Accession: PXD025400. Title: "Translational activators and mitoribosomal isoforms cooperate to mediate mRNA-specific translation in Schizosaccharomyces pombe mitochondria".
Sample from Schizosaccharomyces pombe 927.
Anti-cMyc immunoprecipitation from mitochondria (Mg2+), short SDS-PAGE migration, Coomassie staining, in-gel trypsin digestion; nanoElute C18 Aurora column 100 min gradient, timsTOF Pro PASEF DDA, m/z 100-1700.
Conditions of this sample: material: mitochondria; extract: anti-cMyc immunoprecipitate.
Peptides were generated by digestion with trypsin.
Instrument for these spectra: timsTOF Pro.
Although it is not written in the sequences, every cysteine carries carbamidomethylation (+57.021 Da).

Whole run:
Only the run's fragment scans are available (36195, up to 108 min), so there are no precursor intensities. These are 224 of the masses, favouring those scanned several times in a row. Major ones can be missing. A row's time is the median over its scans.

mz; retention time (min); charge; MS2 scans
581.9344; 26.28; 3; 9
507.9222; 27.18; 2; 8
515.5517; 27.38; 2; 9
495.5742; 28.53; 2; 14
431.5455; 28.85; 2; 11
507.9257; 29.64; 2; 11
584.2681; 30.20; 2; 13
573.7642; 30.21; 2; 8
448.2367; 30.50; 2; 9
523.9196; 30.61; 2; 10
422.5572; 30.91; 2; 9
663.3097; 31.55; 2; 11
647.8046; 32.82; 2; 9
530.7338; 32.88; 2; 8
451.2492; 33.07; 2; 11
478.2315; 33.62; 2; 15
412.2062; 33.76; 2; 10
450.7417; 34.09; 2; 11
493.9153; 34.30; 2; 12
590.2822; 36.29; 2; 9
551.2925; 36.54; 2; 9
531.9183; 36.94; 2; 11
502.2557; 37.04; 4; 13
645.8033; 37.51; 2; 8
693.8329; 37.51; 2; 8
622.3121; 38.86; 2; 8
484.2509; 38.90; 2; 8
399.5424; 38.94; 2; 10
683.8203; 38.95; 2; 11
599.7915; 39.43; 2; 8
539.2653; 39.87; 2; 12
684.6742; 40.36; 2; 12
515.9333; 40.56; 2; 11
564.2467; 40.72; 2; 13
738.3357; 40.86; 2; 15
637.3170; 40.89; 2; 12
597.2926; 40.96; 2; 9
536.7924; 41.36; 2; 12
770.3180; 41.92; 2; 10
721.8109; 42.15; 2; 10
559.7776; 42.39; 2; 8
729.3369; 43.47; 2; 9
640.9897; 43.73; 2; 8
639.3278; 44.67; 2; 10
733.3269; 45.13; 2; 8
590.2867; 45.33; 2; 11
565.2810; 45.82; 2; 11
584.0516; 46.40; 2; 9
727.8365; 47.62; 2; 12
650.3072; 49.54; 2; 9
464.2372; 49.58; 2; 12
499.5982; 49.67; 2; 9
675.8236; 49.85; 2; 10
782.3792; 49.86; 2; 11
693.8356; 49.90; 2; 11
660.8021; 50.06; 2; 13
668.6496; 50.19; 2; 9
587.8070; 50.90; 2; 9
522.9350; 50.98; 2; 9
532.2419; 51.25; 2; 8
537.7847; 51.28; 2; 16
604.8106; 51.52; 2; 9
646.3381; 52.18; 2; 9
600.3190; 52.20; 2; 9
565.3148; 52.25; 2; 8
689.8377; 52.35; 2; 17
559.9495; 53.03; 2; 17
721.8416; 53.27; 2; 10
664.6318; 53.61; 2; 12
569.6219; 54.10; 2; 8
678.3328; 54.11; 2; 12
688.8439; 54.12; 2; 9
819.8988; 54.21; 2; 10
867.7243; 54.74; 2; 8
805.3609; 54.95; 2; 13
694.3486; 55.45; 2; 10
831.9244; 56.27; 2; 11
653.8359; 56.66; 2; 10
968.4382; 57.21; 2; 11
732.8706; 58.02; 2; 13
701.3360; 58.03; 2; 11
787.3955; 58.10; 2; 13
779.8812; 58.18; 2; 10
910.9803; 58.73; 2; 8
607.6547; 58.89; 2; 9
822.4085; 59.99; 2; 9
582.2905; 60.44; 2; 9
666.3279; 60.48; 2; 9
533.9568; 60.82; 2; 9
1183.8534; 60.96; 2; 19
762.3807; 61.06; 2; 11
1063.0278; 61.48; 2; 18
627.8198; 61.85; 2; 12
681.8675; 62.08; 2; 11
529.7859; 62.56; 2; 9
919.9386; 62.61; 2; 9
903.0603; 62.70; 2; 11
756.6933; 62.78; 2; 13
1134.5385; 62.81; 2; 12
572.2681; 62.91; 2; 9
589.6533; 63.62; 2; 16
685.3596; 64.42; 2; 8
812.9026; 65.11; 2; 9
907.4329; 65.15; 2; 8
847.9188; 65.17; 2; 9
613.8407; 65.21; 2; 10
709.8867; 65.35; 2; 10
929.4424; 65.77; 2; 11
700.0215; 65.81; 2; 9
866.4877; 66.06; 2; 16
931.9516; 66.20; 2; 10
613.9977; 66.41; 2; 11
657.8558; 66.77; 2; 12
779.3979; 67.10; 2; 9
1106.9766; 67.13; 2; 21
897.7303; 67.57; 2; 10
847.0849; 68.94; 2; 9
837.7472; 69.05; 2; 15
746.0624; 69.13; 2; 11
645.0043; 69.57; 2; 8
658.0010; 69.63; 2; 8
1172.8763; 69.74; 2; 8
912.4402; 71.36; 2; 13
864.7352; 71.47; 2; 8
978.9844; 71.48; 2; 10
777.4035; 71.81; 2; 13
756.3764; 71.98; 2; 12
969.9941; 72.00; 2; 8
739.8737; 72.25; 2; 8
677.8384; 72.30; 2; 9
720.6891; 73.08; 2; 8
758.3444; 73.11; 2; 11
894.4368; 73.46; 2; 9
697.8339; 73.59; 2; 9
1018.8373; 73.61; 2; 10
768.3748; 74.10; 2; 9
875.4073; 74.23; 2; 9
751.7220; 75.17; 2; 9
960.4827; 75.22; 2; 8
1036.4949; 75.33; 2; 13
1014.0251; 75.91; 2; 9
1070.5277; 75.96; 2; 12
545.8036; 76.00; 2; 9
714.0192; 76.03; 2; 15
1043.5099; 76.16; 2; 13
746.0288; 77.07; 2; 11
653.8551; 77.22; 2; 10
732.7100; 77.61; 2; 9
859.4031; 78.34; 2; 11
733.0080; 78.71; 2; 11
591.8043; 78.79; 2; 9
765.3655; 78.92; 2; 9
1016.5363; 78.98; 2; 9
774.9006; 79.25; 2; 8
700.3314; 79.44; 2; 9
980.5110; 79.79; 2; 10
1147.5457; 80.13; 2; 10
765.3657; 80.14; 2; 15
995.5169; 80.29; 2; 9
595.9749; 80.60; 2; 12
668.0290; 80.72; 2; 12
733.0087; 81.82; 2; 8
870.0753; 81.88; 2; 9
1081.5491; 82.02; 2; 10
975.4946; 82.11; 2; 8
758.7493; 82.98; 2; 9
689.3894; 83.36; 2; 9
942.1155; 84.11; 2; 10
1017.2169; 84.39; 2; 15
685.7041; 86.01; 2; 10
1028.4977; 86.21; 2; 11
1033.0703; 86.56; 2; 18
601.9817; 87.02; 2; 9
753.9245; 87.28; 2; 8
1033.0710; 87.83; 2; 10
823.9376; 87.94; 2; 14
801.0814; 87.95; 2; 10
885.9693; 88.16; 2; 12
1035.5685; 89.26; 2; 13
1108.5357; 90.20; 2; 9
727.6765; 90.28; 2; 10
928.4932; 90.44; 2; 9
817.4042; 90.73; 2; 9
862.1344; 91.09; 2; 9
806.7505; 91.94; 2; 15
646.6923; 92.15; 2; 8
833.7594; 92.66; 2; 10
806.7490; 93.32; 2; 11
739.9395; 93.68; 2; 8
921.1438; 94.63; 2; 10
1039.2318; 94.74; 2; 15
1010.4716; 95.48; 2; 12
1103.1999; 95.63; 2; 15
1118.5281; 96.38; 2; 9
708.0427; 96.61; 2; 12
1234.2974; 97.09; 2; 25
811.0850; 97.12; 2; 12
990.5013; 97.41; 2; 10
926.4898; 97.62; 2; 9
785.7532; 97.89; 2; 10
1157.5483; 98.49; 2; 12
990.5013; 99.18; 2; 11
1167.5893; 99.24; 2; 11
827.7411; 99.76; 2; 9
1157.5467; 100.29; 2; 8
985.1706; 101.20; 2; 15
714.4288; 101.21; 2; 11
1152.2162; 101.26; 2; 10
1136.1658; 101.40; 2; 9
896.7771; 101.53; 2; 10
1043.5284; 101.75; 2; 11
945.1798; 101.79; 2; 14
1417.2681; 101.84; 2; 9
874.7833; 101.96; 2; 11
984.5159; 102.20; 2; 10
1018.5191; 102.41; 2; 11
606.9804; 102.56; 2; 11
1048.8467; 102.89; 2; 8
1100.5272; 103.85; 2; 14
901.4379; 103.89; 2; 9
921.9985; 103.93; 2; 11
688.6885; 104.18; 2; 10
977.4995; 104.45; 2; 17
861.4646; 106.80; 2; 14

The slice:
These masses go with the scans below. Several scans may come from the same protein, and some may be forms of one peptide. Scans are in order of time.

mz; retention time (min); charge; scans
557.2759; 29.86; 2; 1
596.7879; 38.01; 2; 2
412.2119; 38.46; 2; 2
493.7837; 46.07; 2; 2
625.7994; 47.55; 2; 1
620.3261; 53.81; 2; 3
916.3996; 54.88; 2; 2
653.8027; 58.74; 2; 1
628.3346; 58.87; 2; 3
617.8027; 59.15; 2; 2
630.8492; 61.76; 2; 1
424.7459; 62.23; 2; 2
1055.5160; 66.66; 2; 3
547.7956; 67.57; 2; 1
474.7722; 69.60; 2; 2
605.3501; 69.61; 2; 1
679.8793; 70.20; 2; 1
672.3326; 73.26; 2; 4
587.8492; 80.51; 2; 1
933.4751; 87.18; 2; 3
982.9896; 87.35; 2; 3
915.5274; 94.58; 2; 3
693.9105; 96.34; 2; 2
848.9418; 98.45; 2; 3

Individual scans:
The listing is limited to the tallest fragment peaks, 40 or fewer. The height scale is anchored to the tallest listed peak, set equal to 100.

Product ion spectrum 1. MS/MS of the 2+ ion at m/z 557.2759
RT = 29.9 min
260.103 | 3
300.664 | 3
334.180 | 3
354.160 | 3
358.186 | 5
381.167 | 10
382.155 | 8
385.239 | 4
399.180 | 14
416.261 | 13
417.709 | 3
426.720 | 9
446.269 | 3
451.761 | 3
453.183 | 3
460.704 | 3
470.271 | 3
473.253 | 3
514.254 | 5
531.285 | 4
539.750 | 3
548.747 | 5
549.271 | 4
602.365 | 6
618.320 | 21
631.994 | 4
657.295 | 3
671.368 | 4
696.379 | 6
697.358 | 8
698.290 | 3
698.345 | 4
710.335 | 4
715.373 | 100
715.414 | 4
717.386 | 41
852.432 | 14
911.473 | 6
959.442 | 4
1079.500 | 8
Interpretation: FNHPSDIQR (secure)
Source protein: Decaprenyl-diphosphate synthase subunit 1 (dps1, O43091)
Marked peaks: 416.261 [y3], 531.285 [y4], 618.320 [y5], 715.373 [y6], 358.186 [y6 2+], 852.432 [y7], 426.720 [y7 2+], 399.180 [b3], 698.290 [b6], 697.358 [y6-H2O], 698.345 [y6-NH3], 381.167 [b3-H2O], 382.155 [b3-NH3]

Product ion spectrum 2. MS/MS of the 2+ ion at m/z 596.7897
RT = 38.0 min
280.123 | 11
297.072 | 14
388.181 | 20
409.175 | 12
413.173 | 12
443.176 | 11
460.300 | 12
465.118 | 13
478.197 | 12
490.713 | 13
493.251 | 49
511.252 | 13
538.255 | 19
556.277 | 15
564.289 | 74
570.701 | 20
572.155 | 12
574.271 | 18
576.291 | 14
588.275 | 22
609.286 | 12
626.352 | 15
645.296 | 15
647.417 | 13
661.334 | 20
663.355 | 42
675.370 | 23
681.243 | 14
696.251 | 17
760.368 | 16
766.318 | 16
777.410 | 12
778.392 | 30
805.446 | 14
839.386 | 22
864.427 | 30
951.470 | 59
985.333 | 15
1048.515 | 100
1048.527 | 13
Interpretation: GSPSSNVAFGNR (secure)
Source protein: Decaprenyl-diphosphate synthase subunit 1 (dps1, O43091)
Marked peaks: 493.251 [y4], 564.289 [y5], 663.355 [y6], 864.427 [y8], 951.470 [y9], 1048.515 [y10], 760.368 [y7-NH3], 588.275 [precursor-NH3 2+], 388.181 [internal-SSNV]

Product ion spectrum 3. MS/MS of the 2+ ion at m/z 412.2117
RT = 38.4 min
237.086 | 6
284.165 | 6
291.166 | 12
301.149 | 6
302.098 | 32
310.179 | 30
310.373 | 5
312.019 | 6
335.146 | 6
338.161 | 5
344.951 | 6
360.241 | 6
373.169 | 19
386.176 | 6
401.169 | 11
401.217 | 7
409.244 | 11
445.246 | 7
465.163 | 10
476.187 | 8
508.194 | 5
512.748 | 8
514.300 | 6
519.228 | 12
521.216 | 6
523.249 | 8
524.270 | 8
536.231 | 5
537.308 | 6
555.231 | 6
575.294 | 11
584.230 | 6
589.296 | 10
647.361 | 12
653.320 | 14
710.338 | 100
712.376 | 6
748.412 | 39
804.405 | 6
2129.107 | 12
Interpretation: IGEDVYK (secure)
Source protein: Transport protein particle subunit bet3 (bet3, Q9P6P5)
Marked peaks: 310.179 [y2], 409.244 [y3], 524.270 [y4], 653.320 [y5], 710.338 [y6], 302.098 [internal-GED], 401.169 [internal-GEDV]

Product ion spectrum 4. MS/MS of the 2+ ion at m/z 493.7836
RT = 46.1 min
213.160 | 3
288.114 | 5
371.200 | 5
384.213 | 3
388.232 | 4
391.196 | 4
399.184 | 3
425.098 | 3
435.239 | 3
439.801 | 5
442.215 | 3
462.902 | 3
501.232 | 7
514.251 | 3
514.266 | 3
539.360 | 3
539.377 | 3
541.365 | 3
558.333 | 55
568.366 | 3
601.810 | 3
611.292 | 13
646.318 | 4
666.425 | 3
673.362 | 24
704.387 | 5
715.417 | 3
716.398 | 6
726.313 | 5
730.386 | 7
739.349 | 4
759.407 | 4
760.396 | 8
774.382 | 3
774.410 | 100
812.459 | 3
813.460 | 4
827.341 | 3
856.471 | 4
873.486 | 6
Interpretation: IVTDAVNVR (secure)
Source protein: Syntaxin-like protein psy1 (psy1, Q9USH7)
Marked peaks: 388.232 [y3], 558.333 [y5], 673.362 [y6], 774.410 [y7], 873.486 [y8], 213.160 [b2], 812.459 [b8], 371.200 [y3-NH3]

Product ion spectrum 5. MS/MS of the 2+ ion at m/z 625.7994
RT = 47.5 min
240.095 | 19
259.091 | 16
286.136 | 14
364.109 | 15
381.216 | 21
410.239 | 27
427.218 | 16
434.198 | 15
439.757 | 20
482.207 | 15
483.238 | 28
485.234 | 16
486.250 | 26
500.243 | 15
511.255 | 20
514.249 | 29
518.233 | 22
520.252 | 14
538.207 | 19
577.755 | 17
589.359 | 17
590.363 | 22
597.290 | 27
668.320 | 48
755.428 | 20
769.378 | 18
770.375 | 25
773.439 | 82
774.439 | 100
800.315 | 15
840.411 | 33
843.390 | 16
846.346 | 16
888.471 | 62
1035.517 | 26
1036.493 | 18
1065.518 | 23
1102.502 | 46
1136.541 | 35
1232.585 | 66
Interpretation: NTM[+15.9949]DPSSLEIK (secure)
Source protein: Decaprenyl-diphosphate synthase subunit 1 (dps1, O43091)
Marked peaks: 589.359 [y5], 773.439 [y7], 888.471 [y8], 1035.517 [y9], 1136.541 [y10], 755.428 [y7-H2O], 514.249 [internal-PSSLE]

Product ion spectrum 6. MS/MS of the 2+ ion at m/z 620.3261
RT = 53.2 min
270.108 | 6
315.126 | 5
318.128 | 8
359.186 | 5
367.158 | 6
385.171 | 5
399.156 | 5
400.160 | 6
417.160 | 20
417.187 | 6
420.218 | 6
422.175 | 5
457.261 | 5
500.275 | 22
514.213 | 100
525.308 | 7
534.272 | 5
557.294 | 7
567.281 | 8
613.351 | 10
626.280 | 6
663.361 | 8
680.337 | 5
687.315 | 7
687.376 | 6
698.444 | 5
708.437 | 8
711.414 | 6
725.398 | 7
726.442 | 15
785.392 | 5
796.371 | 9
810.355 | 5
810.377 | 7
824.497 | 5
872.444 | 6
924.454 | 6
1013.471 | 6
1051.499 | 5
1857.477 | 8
Interpretation: ILKEEIPPGDE (probable)
Source protein: Transport protein particle subunit bet3 (bet3, Q9P6P5)
Marked peaks: 417.160 [y4], 514.213 [y5], 1013.471 [y9], 613.351 [b5], 726.442 [b6], 399.156 [y4-H2O], 708.437 [b6-H2O], 698.444 [a6], 270.108 [internal-PGD], 367.158 [internal-PPGD]

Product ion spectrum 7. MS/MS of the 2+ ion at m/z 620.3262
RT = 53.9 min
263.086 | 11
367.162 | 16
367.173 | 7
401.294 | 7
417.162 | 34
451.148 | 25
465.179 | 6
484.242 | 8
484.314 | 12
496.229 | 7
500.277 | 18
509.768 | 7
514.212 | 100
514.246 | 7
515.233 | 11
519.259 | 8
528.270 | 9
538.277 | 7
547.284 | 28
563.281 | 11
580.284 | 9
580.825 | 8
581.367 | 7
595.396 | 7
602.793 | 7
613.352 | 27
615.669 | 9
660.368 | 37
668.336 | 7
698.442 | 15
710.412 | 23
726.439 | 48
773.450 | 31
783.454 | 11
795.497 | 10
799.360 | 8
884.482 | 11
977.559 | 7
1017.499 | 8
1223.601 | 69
The same precursor as scan 6. The peaks in common include scan 6's b5, b6, y4 and y5.
Interpretation: ILKEEIPPGDE (secure)
Source protein: Transport protein particle subunit bet3 (bet3, Q9P6P5)
Marked peaks: 263.086 [y2], 417.162 [y4], 514.212 [y5], 484.314 [b4], 613.352 [b5], 726.439 [b6], 977.559 [b9], 538.277 [b10-NH3 2+], 698.442 [a6], 367.162 [internal-PPGD]

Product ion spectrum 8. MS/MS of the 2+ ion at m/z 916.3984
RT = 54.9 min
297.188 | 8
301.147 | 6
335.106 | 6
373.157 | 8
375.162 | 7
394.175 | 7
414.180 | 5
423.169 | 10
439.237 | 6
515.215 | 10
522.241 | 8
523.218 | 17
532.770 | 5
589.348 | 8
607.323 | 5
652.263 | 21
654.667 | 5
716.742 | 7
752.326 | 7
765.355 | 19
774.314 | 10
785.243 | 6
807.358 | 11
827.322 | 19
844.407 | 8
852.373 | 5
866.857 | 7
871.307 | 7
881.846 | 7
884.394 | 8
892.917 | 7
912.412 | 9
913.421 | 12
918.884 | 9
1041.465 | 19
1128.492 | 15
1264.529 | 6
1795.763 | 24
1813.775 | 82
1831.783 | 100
Interpretation: QM[+15.9949]LNSNSEFLEECSK (secure)
Source protein: Decaprenyl-diphosphate synthase subunit 1 (dps1, O43091)
Marked peaks: 394.175 [y3], 523.218 [y4], 652.263 [y5], 765.355 [y6], 912.412 [y7], 1041.465 [y8], 1128.492 [y9], 852.373 [y14 2+], 774.314 [b7-NH3], 884.394 [precursor-CH4SO 2+], 1831.783 [precursor]

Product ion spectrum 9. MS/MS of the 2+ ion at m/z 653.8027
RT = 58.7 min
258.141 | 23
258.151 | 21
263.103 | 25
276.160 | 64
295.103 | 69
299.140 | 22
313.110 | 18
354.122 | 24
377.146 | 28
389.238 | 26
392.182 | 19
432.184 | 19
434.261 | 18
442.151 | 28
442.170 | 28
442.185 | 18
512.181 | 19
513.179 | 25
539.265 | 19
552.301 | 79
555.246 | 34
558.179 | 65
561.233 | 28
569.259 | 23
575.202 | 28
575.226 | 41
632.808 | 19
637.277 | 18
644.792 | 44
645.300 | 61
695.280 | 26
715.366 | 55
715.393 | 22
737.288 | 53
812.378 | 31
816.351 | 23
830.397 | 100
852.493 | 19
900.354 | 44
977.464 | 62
Interpretation: QSNFDYYIEK (secure)
Source protein: Decaprenyl-diphosphate synthase subunit 1 (dps1, O43091)
Marked peaks: 276.160 [y2], 389.238 [y3], 552.301 [y4], 715.366 [y5], 830.397 [y6], 977.464 [y7], 258.141 [y2-H2O], 812.378 [y6-H2O], 313.110 [b3-NH3], 575.202 [b5-NH3], 737.288 [b6-H2O], 900.354 [b7-H2O], 644.792 [precursor-H2O 2+], 645.300 [precursor-NH3 2+], 263.103 [internal-FD], 377.146 [internal-NFD], 555.246 [internal-DYYI], 569.259 [internal-YYIE]

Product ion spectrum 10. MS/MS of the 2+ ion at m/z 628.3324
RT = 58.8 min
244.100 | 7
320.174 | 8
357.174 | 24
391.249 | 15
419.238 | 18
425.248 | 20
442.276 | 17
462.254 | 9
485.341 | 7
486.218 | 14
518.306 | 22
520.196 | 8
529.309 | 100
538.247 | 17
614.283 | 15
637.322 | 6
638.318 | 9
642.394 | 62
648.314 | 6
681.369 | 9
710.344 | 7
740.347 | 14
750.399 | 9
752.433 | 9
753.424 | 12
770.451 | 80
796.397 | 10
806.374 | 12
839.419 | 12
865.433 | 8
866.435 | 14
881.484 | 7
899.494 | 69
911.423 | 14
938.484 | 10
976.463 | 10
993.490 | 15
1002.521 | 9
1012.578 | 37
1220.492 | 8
Interpretation: NELEQISPGIR (secure)
Source protein: Decaprenyl-diphosphate synthase subunit 1 (dps1, O43091)
Marked peaks: 442.276 [y4], 529.309 [y5], 642.394 [y6], 770.451 [y7], 899.494 [y8], 1012.578 [y9], 357.174 [b3], 486.218 [b4], 614.283 [b5], 425.248 [y4-NH3], 753.424 [y7-NH3], 881.484 [y8-H2O]

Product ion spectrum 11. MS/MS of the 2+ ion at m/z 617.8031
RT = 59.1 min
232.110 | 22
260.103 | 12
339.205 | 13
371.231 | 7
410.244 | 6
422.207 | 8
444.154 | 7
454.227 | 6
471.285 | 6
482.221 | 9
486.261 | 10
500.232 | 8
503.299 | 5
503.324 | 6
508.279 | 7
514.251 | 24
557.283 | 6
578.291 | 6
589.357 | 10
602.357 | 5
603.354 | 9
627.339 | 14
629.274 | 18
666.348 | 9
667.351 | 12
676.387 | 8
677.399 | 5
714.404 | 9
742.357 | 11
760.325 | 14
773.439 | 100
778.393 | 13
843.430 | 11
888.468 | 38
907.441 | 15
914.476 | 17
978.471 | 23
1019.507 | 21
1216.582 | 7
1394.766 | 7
Against scan 5, the neutral mass is about 15.99 Da lighter. Shared peaks include that scan's y5, y7 and y8. Moved by the same mass: that scan's y9 to 1019.507.
Interpretation: NTMDPSSLEIK (secure)
Source protein: Decaprenyl-diphosphate synthase subunit 1 (dps1, O43091)
Marked peaks: 589.357 [y5], 676.387 [y6], 773.439 [y7], 888.468 [y8], 1019.507 [y9], 371.231 [y3-H2O], 444.154 [b4-H2O], 514.251 [internal-PSSLE], 627.339 [internal-PSSLEI]

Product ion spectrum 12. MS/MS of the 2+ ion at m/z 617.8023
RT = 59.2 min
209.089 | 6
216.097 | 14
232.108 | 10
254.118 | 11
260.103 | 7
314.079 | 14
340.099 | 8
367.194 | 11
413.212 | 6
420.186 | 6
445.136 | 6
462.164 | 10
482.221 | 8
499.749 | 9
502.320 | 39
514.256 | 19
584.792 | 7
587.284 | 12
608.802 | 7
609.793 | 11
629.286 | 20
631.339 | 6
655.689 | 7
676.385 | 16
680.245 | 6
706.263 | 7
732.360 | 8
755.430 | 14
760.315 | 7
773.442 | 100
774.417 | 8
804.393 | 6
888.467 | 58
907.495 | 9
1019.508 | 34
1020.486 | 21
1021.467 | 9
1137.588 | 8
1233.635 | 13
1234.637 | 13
Same precursor as scan 11 and at about the same time. The peaks in common include that scan's y6, y7, y8 and y9.
Interpretation: NTMDPSSLEIK (secure)
Source protein: Decaprenyl-diphosphate synthase subunit 1 (dps1, O43091)
Marked peaks: 502.320 [y4], 676.385 [y6], 773.442 [y7], 888.467 [y8], 1019.508 [y9], 216.097 [b2], 462.164 [b4], 755.430 [y7-H2O], 445.136 [b4-NH3], 608.802 [precursor-H2O 2+]

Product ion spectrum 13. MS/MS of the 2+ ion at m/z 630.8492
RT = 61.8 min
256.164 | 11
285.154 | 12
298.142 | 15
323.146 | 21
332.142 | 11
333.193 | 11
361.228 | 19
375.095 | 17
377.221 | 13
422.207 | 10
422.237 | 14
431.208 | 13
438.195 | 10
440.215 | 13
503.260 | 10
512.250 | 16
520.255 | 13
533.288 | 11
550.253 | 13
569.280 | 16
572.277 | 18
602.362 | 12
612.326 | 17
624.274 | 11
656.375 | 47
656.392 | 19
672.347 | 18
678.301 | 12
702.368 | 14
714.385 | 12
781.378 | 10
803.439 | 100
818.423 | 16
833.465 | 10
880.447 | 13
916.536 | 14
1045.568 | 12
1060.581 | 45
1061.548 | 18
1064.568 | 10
Interpretation: TVGSIFGAGVQPK (probable)
Source protein: Probable zinc transporter zrg17 (zrg17, O14329)
Marked peaks: 656.375 [y7], 803.439 [y8], 916.536 [y9], 1060.581 [y11], 285.154 [internal-GVQ]

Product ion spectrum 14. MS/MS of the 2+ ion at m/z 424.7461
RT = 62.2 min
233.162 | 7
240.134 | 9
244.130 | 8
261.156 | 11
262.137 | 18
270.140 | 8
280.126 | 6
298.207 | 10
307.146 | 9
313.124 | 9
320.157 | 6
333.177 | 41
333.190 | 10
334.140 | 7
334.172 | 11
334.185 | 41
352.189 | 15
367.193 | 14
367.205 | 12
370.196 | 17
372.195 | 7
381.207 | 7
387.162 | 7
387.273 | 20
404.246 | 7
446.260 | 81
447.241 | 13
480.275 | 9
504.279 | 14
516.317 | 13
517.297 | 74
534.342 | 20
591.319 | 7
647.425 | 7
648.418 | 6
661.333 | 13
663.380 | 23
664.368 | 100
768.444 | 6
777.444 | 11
Interpretation: ALFALADK (secure)
Source protein: Decaprenyl-diphosphate synthase subunit 1 (dps1, O43091)
Marked peaks: 262.137 [y2], 333.177 [y3], 446.260 [y4], 517.297 [y5], 664.368 [y6], 777.444 [y7], 516.317 [b5], 244.130 [y2-H2O]

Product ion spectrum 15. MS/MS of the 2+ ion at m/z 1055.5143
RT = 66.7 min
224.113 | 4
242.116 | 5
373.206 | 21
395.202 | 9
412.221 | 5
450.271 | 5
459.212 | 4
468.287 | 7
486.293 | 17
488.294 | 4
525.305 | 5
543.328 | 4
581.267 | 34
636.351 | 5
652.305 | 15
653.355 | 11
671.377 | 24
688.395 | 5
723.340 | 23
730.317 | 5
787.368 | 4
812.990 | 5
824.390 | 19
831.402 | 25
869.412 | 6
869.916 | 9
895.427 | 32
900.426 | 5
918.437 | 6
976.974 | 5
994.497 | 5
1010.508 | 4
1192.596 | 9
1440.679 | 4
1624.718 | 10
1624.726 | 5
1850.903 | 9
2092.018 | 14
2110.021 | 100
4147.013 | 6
Interpretation: ASTILGQCSPTVATAAGEYGR (secure)
Source protein: Decaprenyl-diphosphate synthase subunit 1 (dps1, O43091)
Marked peaks: 395.202 [y3], 581.267 [y5], 652.305 [y6], 723.340 [y7], 824.390 [y8], 895.427 [y9], 994.497 [y10], 1192.596 [y12], 1624.726 [y16], 869.412 [y17 2+], 1850.903 [y18], 373.206 [b4], 486.293 [b5], 671.377 [b7], 831.402 [b8], 918.437 [b9], 242.116 [b3-H2O], 468.287 [b5-H2O], 525.305 [b6-H2O], 653.355 [b7-H2O], 900.426 [b9-H2O], 2110.021 [precursor], 869.916 [y17 2+ 13C]

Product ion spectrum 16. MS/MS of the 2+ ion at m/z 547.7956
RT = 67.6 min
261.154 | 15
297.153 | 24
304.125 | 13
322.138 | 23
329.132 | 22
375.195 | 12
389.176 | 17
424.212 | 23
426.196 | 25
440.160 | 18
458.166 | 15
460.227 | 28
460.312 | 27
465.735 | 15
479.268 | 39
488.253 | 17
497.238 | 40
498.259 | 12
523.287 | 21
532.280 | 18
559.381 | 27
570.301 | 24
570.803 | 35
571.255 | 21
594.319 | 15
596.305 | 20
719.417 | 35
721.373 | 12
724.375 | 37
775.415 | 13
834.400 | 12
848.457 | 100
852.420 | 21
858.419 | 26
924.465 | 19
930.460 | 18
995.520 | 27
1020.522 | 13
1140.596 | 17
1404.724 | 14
Interpretation: VFECVSLIK (secure)
Source protein: Probable zinc transporter zrg17 (zrg17, O14329)
Marked peaks: 460.312 [y4], 559.381 [y5], 719.417 [y6], 848.457 [y7], 995.520 [y8], 498.259 [y8 2+], 930.460 [b8-H2O]

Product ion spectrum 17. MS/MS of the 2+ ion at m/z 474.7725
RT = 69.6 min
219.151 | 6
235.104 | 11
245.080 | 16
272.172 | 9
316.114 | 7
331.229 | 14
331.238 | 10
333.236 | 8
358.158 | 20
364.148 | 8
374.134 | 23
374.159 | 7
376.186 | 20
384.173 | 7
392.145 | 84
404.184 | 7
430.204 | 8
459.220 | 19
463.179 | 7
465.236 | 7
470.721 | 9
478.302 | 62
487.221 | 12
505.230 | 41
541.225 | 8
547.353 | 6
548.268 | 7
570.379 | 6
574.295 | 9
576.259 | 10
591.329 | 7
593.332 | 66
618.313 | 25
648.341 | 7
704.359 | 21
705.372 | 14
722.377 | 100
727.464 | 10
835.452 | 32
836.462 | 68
Interpretation: LIEDFLAK (secure)
Source protein: Transport protein particle subunit bet3 (bet3, Q9P6P5)
Marked peaks: 331.238 [y3], 478.302 [y4], 593.332 [y5], 722.377 [y6], 835.452 [y7], 618.313 [b5], 704.359 [y6-H2O], 374.134 [internal-EDF-H2O], 376.186 [internal-DFL], 392.145 [internal-EDF], 505.230 [internal-IEDF]

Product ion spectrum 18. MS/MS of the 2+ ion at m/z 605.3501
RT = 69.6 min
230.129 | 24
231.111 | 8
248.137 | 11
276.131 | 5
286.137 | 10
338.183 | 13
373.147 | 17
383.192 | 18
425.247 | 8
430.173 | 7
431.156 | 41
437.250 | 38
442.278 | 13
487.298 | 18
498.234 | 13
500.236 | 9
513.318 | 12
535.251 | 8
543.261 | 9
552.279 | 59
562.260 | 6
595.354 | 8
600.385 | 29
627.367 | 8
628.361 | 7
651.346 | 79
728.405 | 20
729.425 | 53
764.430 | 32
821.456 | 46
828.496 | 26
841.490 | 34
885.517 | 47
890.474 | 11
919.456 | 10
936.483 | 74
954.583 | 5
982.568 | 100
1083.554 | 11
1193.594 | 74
Interpretation: NIPGVEIVNVR (secure)
Source protein: Large ribosomal subunit protein uL4B (rpl401, Q9P784) (or a close relative)
Marked peaks: 487.298 [y4], 600.385 [y5], 729.425 [y6], 828.496 [y7], 885.517 [y8], 982.568 [y9], 383.192 [internal-PGVE]
Likely co-fragmented peptide: LAALLTNAPGIR/2 at m/z 605.37, with 442.278 [y4], 513.318 [y5], 728.405 [y7], 841.490 [y8]

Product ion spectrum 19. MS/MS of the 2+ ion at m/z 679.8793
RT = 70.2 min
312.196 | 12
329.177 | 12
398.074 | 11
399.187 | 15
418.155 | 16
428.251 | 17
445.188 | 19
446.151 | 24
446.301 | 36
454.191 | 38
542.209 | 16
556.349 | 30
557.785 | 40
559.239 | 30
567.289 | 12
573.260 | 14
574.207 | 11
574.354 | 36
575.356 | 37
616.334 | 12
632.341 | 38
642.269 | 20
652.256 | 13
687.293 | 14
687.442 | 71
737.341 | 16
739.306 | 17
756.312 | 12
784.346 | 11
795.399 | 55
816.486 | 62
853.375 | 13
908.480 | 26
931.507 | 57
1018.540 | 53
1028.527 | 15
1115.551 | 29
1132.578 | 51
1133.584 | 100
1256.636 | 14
Interpretation: LINSDEIQSIVK (secure)
Source protein: Large ribosomal subunit protein uL4B (rpl401, Q9P784) (or a close relative)
Marked peaks: 446.301 [y4], 574.354 [y5], 687.442 [y6], 816.486 [y7], 931.507 [y8], 1018.540 [y9], 1132.578 [y10], 428.251 [b4], 556.349 [y5-H2O], 1115.551 [y10-NH3], 557.785 [y10-H2O 2+], 446.151 [internal-NSDE]

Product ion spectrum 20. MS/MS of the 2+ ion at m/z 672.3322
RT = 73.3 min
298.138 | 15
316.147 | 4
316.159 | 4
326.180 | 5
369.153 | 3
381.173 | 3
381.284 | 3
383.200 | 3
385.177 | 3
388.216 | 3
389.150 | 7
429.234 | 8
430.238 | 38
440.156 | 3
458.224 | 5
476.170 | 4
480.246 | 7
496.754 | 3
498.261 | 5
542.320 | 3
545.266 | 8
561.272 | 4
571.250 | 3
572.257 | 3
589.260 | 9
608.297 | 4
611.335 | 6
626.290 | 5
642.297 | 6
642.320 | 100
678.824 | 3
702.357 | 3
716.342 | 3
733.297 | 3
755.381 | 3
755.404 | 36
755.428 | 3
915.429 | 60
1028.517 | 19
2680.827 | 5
Interpretation: DSLLCLPDSPAR (secure)
Source protein: Decaprenyl-diphosphate synthase subunit 1 (dps1, O43091)
Marked peaks: 430.238 [y4], 545.266 [y5], 642.320 [y6], 755.404 [y7], 915.429 [y8], 458.224 [y8 2+], 1028.517 [y9], 316.147 [b3], 429.234 [b4], 589.260 [b5], 702.357 [b6], 326.180 [y3-NH3], 298.138 [b3-H2O], 571.250 [b5-H2O], 561.272 [a5]

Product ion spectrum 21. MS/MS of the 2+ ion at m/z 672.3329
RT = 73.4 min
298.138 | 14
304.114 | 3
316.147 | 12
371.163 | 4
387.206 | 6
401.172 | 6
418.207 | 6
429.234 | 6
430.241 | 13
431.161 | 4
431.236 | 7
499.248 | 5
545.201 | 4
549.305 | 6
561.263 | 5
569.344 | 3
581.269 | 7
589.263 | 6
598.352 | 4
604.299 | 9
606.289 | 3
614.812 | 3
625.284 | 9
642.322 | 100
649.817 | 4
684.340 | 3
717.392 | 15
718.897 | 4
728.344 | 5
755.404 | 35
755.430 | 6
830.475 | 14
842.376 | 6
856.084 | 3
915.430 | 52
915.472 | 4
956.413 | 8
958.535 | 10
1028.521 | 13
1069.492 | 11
Same precursor as scan 20 and at about the same time. Shared peaks include scan 20's b3, b4, b5, y4, y6, y7, y8 and y9.
Interpretation: DSLLCLPDSPAR (secure)
Source protein: Decaprenyl-diphosphate synthase subunit 1 (dps1, O43091)
Marked peaks: 430.241 [y4], 642.322 [y6], 755.404 [y7], 915.430 [y8], 1028.521 [y9], 614.812 [y11 2+], 316.147 [b3], 429.234 [b4], 589.263 [b5], 625.284 [y6-NH3], 298.138 [b3-H2O], 684.340 [b6-H2O], 387.206 [internal-LLC]

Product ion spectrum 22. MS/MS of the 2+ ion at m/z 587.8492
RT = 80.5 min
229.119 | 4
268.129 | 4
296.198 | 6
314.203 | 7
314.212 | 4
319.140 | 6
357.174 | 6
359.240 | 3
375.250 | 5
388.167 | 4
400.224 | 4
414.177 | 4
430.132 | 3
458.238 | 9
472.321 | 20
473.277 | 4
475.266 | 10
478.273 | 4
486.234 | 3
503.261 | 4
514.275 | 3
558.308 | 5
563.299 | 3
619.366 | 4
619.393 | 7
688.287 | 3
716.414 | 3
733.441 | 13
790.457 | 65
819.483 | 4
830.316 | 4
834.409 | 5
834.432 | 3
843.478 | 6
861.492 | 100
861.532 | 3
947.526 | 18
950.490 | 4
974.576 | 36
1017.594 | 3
Interpretation: SILAGNFILAR (secure)
Source protein: Decaprenyl-diphosphate synthase subunit 1 (dps1, O43091)
Marked peaks: 359.240 [y3], 472.321 [y4], 619.393 [y5], 733.441 [y6], 790.457 [y7], 861.492 [y8], 974.576 [y9], 314.203 [b3], 716.414 [y6-NH3], 296.198 [b3-H2O], 319.140 [internal-GNF]

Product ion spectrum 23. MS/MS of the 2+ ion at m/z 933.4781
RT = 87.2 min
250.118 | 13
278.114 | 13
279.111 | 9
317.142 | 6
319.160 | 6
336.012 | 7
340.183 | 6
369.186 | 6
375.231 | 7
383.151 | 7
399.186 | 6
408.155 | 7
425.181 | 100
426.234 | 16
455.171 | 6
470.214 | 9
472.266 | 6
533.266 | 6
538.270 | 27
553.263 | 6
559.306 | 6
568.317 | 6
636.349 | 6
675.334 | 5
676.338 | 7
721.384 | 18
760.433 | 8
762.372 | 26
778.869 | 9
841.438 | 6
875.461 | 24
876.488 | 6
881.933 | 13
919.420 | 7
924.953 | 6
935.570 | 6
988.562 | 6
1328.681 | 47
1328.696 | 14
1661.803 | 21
Interpretation: NYFLPENIISNADVTR (probable)
Source protein: Large ribosomal subunit protein uL4B (rpl401, Q9P784) (or a close relative)
Marked peaks: 375.231 [y3], 675.334 [y6], 762.372 [y7], 875.461 [y8], 1328.681 [y12], 721.384 [y13 2+], 278.114 [b2], 425.181 [b3], 538.270 [b4], 408.155 [b3-NH3], 250.118 [a2], 924.953 [precursor-NH3 2+]

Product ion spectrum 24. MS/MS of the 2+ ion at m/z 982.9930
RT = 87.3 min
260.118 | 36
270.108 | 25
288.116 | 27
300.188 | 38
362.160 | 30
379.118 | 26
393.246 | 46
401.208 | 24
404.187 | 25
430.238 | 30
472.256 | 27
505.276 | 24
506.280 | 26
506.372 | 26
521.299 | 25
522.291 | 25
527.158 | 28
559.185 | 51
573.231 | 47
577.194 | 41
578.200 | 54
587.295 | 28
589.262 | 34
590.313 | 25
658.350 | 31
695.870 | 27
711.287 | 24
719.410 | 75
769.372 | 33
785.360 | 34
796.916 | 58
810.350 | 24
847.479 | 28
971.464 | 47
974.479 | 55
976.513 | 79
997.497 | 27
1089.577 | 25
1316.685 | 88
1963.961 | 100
Interpretation: SLVECTDAIEQTITWAK (probable)
Source protein: Decaprenyl-diphosphate synthase subunit 1 (dps1, O43091)
Marked peaks: 505.276 [y4], 719.410 [y6], 847.479 [y7], 976.513 [y8], 1089.577 [y9], 300.188 [b3], 589.262 [b5], 971.464 [b9-H2O], 974.479 [precursor-NH3 2+], 270.108 [internal-TDA-H2O], 288.116 [internal-TDA], 472.256 [internal-ITWA]

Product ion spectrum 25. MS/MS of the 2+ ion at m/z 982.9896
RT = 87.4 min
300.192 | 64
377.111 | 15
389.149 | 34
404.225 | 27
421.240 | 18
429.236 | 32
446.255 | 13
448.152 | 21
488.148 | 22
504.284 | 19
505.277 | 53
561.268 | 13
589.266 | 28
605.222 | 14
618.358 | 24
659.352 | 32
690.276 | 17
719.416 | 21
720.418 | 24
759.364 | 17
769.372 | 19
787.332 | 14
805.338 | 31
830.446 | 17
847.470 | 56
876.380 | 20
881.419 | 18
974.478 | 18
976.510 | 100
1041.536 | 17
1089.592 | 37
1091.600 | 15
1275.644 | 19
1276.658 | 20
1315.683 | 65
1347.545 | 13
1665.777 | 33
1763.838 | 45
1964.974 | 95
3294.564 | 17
The same precursor as scan 24 and at about the same time. Recurring here: scan 24's b3, b5, y4, y6, y7, y8 and y9.
Interpretation: SLVECTDAIEQTITWAK (secure)
Source protein: Decaprenyl-diphosphate synthase subunit 1 (dps1, O43091)
Marked peaks: 404.225 [y3], 505.277 [y4], 618.358 [y5], 719.416 [y6], 847.470 [y7], 976.510 [y8], 1089.592 [y9], 1275.644 [y11], 1665.777 [y14], 300.192 [b3], 429.236 [b4], 589.266 [b5], 805.338 [b7], 876.380 [b8], 830.446 [y7-NH3], 787.332 [b7-H2O], 561.268 [a5], 974.478 [precursor-NH3 2+], 1964.974 [precursor], 377.111 [internal-CTD], 389.149 [internal-VEC], 448.152 [internal-CTDA]

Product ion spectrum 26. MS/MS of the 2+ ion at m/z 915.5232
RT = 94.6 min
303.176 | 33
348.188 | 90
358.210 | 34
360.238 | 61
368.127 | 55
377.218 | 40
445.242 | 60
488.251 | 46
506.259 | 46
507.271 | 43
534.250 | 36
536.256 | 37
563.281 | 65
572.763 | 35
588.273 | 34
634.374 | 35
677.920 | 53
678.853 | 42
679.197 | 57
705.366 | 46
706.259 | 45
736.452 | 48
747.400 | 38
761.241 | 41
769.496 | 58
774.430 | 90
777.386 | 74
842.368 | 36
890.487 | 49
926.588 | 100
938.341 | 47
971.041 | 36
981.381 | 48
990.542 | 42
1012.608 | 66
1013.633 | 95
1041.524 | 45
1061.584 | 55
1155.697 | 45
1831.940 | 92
Interpretation: YAIASAVAASGVPSLLLAR (probable)
Source protein: Large ribosomal subunit protein uL4B (rpl401, Q9P784)
Marked peaks: 769.496 [y7], 1012.608 [y10], 348.188 [b3], 506.259 [b5], 747.400 [b8], 488.251 [b5-H2O]

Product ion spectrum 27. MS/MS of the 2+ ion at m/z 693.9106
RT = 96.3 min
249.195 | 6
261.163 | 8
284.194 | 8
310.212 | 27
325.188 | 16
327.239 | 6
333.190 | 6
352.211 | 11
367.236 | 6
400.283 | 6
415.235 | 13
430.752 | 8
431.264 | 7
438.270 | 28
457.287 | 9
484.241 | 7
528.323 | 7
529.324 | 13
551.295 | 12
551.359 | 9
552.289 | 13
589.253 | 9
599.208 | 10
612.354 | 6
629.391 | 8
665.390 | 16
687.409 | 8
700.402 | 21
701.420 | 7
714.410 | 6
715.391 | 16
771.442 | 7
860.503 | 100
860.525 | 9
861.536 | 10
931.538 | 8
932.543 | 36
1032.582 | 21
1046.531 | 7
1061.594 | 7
Interpretation: LGLATAPVLFAWK (secure)
Source protein: Decaprenyl-diphosphate synthase subunit 1 (dps1, O43091)
Marked peaks: 333.190 [y2], 551.295 [y4], 860.503 [y7], 430.752 [y7 2+], 931.538 [y8], 1032.582 [y9], 284.194 [b3], 438.270 [b5-H2O], 310.212 [internal-PVL], 431.264 [internal-VLFA]

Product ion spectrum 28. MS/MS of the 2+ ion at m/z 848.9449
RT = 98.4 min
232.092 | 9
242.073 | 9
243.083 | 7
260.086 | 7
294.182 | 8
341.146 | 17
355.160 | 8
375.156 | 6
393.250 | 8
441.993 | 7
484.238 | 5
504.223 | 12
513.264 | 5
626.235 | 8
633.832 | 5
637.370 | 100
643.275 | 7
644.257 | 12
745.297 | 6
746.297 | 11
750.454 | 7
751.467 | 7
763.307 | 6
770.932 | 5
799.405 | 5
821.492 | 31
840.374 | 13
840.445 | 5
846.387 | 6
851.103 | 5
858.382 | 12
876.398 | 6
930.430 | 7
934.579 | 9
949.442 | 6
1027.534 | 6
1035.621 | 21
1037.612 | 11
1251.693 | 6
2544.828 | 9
Interpretation: DGSVSSETLALPFVFK (uncertain) or DGSVSSETIALPFVFK (uncertain)
These differ only by I and L, which have the same mass.
Source protein: Large ribosomal subunit protein uL4B (rpl401, Q9P784) (or a close relative)
Marked peaks, assuming the first: 294.182 [y2], 393.250 [y3], 637.370 [y5], 750.454 [y6], 821.492 [y7], 934.579 [y8], 1035.621 [y9], 1251.693 [y11], 260.086 [b3], 763.307 [b8], 876.398 [b9], 242.073 [b3-H2O], 341.146 [b4-H2O], 644.257 [b7-H2O], 745.297 [b8-H2O], 858.382 [b9-H2O], 232.092 [a3], 840.445 [precursor-NH3 2+]

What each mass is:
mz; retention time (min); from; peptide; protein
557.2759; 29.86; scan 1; FNHPSDIQR; dps1
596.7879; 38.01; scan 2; GSPSSNVAFGNR; dps1
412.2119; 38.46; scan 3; IGEDVYK; bet3
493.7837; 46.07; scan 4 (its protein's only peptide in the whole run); IVTDAVNVR; psy1 (rests on one peptide)
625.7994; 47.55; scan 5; NTM[+15.9949]DPSSLEIK; dps1
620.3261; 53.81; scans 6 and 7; ILKEEIPPGDE; bet3
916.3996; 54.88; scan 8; QM[+15.9949]LNSNSEFLEECSK; dps1
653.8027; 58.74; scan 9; QSNFDYYIEK; dps1
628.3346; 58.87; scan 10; NELEQISPGIR; dps1
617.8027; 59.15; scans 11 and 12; NTMDPSSLEIK; dps1
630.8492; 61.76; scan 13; TVGSIFGAGVQPK; zrg17
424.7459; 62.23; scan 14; ALFALADK; dps1
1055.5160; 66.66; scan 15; ASTILGQCSPTVATAAGEYGR; dps1
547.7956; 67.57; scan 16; VFECVSLIK; zrg17
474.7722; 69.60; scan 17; LIEDFLAK; bet3
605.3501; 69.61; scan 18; NIPGVEIVNVR; rpl401 (or a close relative)
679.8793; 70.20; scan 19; LINSDEIQSIVK; rpl401 (or a close relative)
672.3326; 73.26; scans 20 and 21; DSLLCLPDSPAR; dps1
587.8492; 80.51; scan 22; SILAGNFILAR; dps1
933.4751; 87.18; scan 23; NYFLPENIISNADVTR; rpl401 (or a close relative)
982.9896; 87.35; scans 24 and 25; SLVECTDAIEQTITWAK; dps1
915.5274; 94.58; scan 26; YAIASAVAASGVPSLLLAR; rpl401
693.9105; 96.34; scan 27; LGLATAPVLFAWK; dps1
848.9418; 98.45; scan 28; DGSVSSETLALPFVFK (I or L uncertain); rpl401 (or a close relative)

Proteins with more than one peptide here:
- Scans 1, 2, 5, 8, 9, 10, 11, 12, 14, 15, 20, 21, 22, 24, 25 and 27: 12 peptides of Decaprenyl-diphosphate synthase subunit 1 (dps1, O43091). These scans cover residues 39-64, 148-159, 161-171, 205-225, 240-260, 292-304, 317-325, 328-344, 352-363 and 365-372 of its 378 residues.
- Scans 3, 6, 7 and 17: 3 peptides of Transport protein particle subunit bet3 (bet3, Q9P6P5). These scans cover residues 6-12, 57-64 and 173-183 of its 183 residues.
- Scans 13 and 16: 2 peptides of Probable zinc transporter zrg17 (zrg17, O14329). These scans cover residues 306-314 and 364-376 of its 386 residues.
- Scans 18, 19, 23, 26 and 28: 5 peptides of Large ribosomal subunit protein uL4B (rpl401, Q9P784). These scans cover residues 14-29, 122-140, 223-233 and 276-303 of its 363 residues. 4 of the peptides could also come from a close relative.